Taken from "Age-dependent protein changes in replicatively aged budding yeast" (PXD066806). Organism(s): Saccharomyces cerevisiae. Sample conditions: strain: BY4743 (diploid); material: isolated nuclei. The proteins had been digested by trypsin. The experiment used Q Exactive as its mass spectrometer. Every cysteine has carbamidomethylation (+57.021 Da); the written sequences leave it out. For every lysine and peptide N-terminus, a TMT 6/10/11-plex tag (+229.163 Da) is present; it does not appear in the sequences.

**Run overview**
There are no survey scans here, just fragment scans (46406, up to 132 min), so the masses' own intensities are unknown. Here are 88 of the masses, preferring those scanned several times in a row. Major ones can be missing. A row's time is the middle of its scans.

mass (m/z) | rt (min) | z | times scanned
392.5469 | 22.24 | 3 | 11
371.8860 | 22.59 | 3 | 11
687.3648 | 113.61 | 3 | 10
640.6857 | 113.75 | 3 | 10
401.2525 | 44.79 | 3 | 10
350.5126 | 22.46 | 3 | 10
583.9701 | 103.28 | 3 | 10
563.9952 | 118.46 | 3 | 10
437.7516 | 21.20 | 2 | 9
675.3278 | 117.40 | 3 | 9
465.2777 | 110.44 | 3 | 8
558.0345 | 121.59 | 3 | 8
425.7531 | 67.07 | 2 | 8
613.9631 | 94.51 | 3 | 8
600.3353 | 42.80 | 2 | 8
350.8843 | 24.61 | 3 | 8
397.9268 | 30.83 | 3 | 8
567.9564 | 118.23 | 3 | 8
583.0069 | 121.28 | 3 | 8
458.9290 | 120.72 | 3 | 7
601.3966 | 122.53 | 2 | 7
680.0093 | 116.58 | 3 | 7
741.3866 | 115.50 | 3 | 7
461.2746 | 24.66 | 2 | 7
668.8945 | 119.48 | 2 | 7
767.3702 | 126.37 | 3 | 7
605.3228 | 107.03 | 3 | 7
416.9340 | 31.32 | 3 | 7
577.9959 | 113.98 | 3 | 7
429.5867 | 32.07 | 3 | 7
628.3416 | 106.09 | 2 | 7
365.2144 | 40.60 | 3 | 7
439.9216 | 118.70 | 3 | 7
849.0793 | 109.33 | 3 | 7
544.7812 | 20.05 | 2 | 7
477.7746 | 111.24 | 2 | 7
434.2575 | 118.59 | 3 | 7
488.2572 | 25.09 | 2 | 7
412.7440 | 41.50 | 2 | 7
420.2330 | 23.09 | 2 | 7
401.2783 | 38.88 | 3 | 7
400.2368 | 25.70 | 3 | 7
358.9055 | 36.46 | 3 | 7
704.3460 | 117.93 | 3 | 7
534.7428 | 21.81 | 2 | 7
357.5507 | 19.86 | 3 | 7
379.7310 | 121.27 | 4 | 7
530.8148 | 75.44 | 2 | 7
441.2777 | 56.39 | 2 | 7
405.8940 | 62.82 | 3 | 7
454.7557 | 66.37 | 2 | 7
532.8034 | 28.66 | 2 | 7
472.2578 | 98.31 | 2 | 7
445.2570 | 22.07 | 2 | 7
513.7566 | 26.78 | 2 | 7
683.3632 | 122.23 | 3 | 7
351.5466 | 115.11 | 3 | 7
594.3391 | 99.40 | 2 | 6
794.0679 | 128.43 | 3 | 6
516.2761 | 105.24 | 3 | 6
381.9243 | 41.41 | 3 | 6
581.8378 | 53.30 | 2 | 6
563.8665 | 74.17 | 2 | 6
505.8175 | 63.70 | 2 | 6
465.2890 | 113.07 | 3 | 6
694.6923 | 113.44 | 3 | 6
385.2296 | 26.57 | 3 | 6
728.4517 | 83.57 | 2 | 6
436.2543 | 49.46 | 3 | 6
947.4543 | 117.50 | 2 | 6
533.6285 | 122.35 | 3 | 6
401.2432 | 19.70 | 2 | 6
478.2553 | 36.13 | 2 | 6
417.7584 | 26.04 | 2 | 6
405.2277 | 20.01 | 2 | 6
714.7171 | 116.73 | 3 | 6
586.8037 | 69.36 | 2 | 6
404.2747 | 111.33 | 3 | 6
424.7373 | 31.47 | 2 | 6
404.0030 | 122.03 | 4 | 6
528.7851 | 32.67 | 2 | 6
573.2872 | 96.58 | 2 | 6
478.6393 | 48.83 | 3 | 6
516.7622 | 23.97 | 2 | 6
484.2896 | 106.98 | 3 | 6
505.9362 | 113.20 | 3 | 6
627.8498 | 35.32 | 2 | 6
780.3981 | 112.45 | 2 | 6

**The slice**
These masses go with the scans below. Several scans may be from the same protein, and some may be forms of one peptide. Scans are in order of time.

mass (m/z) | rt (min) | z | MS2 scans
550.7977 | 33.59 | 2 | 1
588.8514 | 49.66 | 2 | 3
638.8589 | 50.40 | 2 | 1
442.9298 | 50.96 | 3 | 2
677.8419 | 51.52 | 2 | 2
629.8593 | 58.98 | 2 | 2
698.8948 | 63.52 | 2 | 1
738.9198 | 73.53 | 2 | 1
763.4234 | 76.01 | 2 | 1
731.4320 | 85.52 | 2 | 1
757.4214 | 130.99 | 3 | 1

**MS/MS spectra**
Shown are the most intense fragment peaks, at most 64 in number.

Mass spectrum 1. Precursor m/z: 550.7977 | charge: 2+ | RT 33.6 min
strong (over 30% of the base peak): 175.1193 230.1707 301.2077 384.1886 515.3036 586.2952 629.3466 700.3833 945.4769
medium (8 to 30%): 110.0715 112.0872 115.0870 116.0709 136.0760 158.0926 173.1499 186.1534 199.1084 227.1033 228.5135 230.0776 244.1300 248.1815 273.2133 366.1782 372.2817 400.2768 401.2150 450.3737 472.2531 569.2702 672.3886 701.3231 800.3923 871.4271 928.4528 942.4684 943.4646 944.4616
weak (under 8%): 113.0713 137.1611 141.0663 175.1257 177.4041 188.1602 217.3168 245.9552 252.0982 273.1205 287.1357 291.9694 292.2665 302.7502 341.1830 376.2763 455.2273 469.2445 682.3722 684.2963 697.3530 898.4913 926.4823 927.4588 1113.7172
Candidate: AVDNAPER (near certain, 99%)
Source protein: ATP-dependent DNA helicase RRM3 (RRM3, P38766)
Fragment assignments: 112.0872: immonium R-NH3, 158.0926: y1-NH3, 175.1193: y1, 199.1084: int. PE-CO, 227.1033: int. PE, 230.0776: int. DN, 230.1707: intact tag, 273.2133: a1, 287.1357: y2-NH3, 301.2077: b1, 372.2817: a2, 384.1886: y3-NH3, 400.2768: b2, 401.2150: y3, 455.2273: y4-NH3, 472.2531: y4, 515.3036: b3, 569.2702: y5-NH3, 586.2952: y5, 629.3466: b4, 672.3886: a5, 682.3722: b5-H2O, 684.2963: y6-NH3, 700.3833: b5, 701.3231: y6, 800.3923: y7, 926.4823: b7

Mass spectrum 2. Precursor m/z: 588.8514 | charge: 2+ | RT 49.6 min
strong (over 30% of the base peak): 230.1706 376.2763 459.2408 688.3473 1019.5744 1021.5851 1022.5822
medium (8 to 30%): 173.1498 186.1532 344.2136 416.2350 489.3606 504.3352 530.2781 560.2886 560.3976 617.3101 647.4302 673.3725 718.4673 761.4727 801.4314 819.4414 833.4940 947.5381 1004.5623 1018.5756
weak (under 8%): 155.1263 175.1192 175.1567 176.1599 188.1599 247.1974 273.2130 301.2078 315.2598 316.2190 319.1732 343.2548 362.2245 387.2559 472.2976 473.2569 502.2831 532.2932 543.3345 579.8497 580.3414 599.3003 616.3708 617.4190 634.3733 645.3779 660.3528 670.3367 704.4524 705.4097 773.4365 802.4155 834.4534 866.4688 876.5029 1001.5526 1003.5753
Candidate: NDASAIK (near certain, 99%)
Source protein: 13 kDa ribonucleoprotein-associated protein (SNU13, P39990)
Fragment assignments: 230.1706: intact tag, 316.2190: a1, 344.2136: b1, 376.2763: y1, 459.2408: b2, 489.3606: y2, 502.2831: a3, 530.2781: b3, 560.3976: y3, 579.8497: precursor-H2O 2+, 580.3414: precursor-NH3 2+, 599.3003: b4-H2O, 617.3101: b4, 647.4302: y4, 660.3528: a5, 670.3367: b5-H2O, 688.3473: b5, 718.4673: y5, 773.4365: a6, 801.4314: b6, 833.4940: y6

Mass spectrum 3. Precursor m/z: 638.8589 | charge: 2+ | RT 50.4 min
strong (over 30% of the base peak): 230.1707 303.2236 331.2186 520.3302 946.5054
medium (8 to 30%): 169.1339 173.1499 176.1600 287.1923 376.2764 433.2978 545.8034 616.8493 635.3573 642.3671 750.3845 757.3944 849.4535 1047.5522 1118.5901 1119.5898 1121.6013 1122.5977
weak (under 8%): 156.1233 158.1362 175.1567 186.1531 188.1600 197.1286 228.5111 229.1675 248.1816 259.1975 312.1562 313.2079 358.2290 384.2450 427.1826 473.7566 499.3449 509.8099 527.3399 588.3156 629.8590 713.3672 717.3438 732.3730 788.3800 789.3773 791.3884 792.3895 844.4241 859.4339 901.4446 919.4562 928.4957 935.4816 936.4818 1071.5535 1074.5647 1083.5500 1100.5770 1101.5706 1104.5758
Candidate: TPVDDSGK (near certain, 99%)
Source protein: D-arabinose dehydrogenase [NAD(P)+] heavy chain (ARA1, P38115)
Fragment assignments: 169.1339: int. PV-CO, 197.1286: int. PV, 230.1707: intact tag, 303.2236: a1, 312.1562: int. PVD, 331.2186: b1, 376.2764: y1, 427.1826: int. PVDD, 433.2978: y2, 473.7566: y7 2+, 499.3449: a3, 520.3302: y3, 527.3399: b3, 629.8590: precursor-H2O 2+, 635.3573: y4, 642.3671: b4, 732.3730: y5-H2O, 750.3845: y5, 757.3944: b5, 844.4241: b6, 849.4535: y6, 901.4446: b7, 928.4957: y7-H2O, 946.5054: y7

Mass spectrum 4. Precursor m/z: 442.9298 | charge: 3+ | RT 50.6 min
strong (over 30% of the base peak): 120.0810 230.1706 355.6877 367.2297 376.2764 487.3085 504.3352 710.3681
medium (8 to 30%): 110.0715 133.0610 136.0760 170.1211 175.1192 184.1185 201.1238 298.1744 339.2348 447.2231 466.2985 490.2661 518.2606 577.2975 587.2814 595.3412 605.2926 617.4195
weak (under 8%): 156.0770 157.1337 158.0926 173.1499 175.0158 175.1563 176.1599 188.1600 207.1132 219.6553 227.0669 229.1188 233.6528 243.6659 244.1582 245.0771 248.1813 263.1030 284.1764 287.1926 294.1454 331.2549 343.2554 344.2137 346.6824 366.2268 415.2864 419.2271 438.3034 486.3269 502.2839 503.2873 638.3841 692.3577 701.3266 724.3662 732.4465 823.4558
Candidate: HVEDLQK (near certain, 99%)
Source protein: Altered inheritance of mitochondria protein 9, mitochondrial (AIM9, P40053)
Fragment assignments: 110.0715: immonium H, 184.1185: b1 2+, 201.1238: int. VE-CO, 227.0669: int. ED-H2O, 229.1188: int. VE, 230.1706: intact tag, 233.6528: b2 2+, 244.1582: y2-NH3 2+, 245.0771: int. ED, 298.1744: b3 2+, 339.2348: a1, 346.6824: b4-H2O 2+, 355.6877: b4 2+, 367.2297: b1, 376.2764: y1, 438.3034: a2, 466.2985: b2, 486.3269: y2-H2O, 487.3085: y2-NH3, 504.3352: y2, 595.3412: b3, 617.4195: y3, 692.3577: b4-H2O, 710.3681: b4, 732.4465: y4, 823.4558: b5

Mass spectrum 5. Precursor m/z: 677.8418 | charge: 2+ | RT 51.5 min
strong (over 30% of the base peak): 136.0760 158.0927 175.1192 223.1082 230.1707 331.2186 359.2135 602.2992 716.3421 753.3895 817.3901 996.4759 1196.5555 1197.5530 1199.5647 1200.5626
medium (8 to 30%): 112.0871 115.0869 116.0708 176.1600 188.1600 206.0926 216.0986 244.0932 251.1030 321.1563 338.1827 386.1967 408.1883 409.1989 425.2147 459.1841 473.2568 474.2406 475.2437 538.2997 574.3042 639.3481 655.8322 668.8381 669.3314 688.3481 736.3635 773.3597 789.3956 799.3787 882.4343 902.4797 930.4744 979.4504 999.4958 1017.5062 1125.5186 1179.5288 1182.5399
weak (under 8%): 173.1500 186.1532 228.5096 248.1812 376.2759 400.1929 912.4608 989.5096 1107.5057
Candidate: ENENTLSYR (near certain, 99%)
Source protein: Altered inheritance of mitochondria protein 9, mitochondrial (AIM9, P40053)
Fragment assignments: 112.0871: immonium R-NH3, 136.0760: immonium Y, 158.0927: y1-NH3, 175.1192: y1, 216.0986: int. NT, 223.1082: int. SY-CO, 230.1707: intact tag, 244.0932: int. NE, 251.1030: int. SY, 321.1563: y2-NH3, 331.2186: a1, 338.1827: y2, 359.2135: b1, 408.1883: y3-NH3, 425.2147: y3, 459.1841: int. NENT, 473.2568: b2, 538.2997: y4, 574.3042: a3, 602.2992: b3, 639.3481: y5, 668.8381: precursor-H2O 2+, 669.3314: precursor-NH3 2+, 688.3481: a4, 716.3421: b4, 736.3635: y6-NH3, 753.3895: y6, 789.3956: a5, 799.3787: b5-H2O, 817.3901: b5, 882.4343: y7, 902.4797: a6, 912.4608: b6-H2O, 930.4744: b6, 979.4504: y8-NH3, 989.5096: a7, 996.4759: y8, 999.4958: b7-H2O, 1017.5062: b7

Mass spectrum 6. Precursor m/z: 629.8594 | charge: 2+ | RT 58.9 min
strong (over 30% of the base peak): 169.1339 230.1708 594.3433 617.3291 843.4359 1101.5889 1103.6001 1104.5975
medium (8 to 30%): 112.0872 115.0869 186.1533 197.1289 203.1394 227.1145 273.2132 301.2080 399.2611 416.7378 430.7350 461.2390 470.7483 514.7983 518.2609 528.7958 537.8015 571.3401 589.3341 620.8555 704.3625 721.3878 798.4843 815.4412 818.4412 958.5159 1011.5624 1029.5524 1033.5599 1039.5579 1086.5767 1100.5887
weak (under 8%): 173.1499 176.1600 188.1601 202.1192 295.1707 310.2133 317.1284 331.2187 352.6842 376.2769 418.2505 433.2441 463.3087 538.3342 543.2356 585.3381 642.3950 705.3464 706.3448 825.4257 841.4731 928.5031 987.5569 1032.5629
Candidate: ACGVSRPVIA (near certain, 99%)
Source protein: 13 kDa ribonucleoprotein-associated protein (SNU13, P39990)
Fragment assignments: 112.0872: immonium R-NH3, 203.1394: y2, 230.1708: intact tag, 273.2132: a1, 301.2080: b1, 310.2133: int. PVI, 317.1284: int. CGV, 399.2611: y4, 430.7350: b6 2+, 433.2441: a2, 461.2390: b2, 470.7483: b7-NH3 2+, 518.2609: b3, 528.7958: b8 2+, 538.3342: y5-NH3, 585.3381: b9 2+, 589.3341: a4, 617.3291: b4, 620.8555: precursor-H2O 2+, 642.3950: y6, 704.3625: b5, 798.4843: y8, 843.4359: b6-NH3, 958.5159: y9, 1039.5579: b8-NH3

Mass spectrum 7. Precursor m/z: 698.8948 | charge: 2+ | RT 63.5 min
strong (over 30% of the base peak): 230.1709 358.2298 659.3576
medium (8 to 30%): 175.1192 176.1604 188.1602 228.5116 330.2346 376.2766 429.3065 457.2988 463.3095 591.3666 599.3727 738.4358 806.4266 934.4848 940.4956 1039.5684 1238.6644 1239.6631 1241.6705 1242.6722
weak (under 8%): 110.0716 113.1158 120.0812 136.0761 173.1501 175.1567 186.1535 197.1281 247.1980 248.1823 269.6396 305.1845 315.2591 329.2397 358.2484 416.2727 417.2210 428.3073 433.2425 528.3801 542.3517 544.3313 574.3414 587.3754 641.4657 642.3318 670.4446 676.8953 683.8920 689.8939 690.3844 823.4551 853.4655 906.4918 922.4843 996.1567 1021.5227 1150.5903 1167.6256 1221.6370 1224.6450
Candidate: QVSDFQSK (near certain, 99%)
Source protein: Altered inheritance of mitochondria protein 9, mitochondrial (AIM9, P40053)
Fragment assignments: 120.0812: immonium F, 230.1709: intact tag, 330.2346: a1, 358.2298: b1, 376.2766: y1, 429.3065: a2, 457.2988: b2, 463.3095: y2, 544.3313: b3, 574.3414: y3-NH3, 591.3666: y3, 642.3318: b4-NH3, 659.3576: b4, 689.8939: precursor-H2O 2+, 690.3844: precursor-NH3 2+, 738.4358: y4, 806.4266: b5, 853.4655: y5, 906.4918: a6, 922.4843: y6-H2O, 934.4848: b6, 940.4956: y6, 1021.5227: b7, 1039.5684: y7

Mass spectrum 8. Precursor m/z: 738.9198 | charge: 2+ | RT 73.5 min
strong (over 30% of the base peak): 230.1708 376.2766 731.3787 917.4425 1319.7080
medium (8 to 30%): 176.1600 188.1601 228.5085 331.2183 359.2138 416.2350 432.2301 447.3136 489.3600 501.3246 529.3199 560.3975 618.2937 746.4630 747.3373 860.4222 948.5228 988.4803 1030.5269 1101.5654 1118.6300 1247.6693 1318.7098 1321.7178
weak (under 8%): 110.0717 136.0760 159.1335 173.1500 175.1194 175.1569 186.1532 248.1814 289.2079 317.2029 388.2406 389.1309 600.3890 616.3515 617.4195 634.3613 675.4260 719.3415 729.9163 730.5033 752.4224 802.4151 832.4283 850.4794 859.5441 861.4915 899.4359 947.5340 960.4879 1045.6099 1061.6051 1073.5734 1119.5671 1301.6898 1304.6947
Candidate: ESINEDALK (likely, 70%)
Source protein: DNA mismatch repair protein MSH3 (MSH3, P25336), if the peptide is right
Fragment assignments: 230.1708: intact tag, 331.2183: a1, 359.2138: b1, 376.2766: y1, 489.3600: y2, 560.3975: y3, 675.4260: y4, 729.9163: precursor-H2O 2+, 802.4151: b5, 899.4359: b6-H2O, 917.4425: b6, 960.4879: a7, 988.4803: b7, 1073.5734: a8, 1101.5654: b8, 1118.6300: y8

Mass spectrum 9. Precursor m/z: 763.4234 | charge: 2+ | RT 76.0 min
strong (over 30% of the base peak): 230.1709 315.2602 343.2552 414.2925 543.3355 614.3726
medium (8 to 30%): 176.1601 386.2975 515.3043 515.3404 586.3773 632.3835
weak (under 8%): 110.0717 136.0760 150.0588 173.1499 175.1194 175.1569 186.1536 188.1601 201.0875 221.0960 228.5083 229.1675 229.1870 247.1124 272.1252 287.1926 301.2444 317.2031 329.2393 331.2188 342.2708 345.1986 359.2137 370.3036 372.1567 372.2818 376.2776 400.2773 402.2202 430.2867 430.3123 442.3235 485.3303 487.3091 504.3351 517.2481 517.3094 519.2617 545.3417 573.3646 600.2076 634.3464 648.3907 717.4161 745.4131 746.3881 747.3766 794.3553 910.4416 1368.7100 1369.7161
Candidate: unassigned

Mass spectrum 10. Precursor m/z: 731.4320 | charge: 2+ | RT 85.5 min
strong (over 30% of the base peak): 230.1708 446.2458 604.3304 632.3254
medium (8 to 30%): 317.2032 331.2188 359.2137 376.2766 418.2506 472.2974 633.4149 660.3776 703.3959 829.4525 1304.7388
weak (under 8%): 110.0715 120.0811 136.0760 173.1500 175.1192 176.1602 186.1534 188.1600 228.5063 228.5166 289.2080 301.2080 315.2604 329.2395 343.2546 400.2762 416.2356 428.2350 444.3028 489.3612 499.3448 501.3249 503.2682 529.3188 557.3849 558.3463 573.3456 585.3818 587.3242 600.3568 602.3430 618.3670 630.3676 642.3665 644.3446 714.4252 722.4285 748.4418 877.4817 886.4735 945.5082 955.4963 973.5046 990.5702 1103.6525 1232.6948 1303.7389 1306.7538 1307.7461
Candidate: ELLEDGSIK (near certain, 99%)
Source protein: D-arabinose dehydrogenase [NAD(P)+] heavy chain (ARA1, P38115)
Fragment assignments: 230.1708: intact tag, 331.2188: a1, 359.2137: b1, 376.2766: y1, 444.3028: a2, 472.2974: b2, 489.3612: y2, 557.3849: a3, 585.3818: b3, 633.4149: y4, 714.4252: b4, 722.4285: precursor-H2O 2+, 748.4418: y5, 829.4525: b5, 877.4817: y6, 886.4735: b6, 945.5082: a7, 955.4963: b7-H2O, 973.5046: b7, 990.5702: y7, 1103.6525: y8

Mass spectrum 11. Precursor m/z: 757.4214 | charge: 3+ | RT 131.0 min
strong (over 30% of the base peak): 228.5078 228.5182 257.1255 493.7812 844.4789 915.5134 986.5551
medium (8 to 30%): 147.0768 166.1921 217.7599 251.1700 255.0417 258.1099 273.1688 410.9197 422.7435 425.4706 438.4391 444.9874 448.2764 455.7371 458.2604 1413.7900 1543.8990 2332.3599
Candidate: AFPLADAALTQQILDVVQQ (very likely, 90%)
Source protein: 13 kDa ribonucleoprotein-associated protein (SNU13, P39990)
Fragment assignments: 147.0768: y1, 257.1255: y2-H2O, 258.1099: y2-NH3, 448.2764: b2, 844.4789: b6, 915.5134: b7, 986.5551: b8

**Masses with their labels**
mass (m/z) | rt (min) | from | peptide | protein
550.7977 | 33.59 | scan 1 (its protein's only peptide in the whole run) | AVDNAPER | RRM3 (rests on one peptide)
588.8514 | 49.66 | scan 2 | NDASAIK | SNU13
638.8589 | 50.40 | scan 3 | TPVDDSGK | ARA1
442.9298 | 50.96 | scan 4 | HVEDLQK | AIM9
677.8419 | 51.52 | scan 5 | ENENTLSYR | AIM9
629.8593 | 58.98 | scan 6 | ACGVSRPVIA | SNU13
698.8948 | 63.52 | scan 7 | QVSDFQSK | AIM9
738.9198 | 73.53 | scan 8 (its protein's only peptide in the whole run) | ESINEDALK (uncertain) | MSH3, if the peptide is right (rests on one peptide)
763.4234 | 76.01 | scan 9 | no label | -
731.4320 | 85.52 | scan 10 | ELLEDGSIK | ARA1
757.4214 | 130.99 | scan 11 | AFPLADAALTQQILDVVQQ | SNU13

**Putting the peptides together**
- Scans 2, 6 and 11: 3 peptides of 13 kDa ribonucleoprotein-associated protein (SNU13, P39990). These scans cover residues 8-26, 90-99 and 105-111 of its 126 residues.
- Scans 3 and 10: 2 peptides of D-arabinose dehydrogenase [NAD(P)+] heavy chain (ARA1, P38115). These scans cover residues 83-91 and 151-158 of its 344 residues.
- Scans 4, 5 and 7: 3 peptides of Altered inheritance of mitochondria protein 9, mitochondrial (AIM9, P40053). These scans cover residues 175-183, 255-262 and 573-579 of its 627 residues.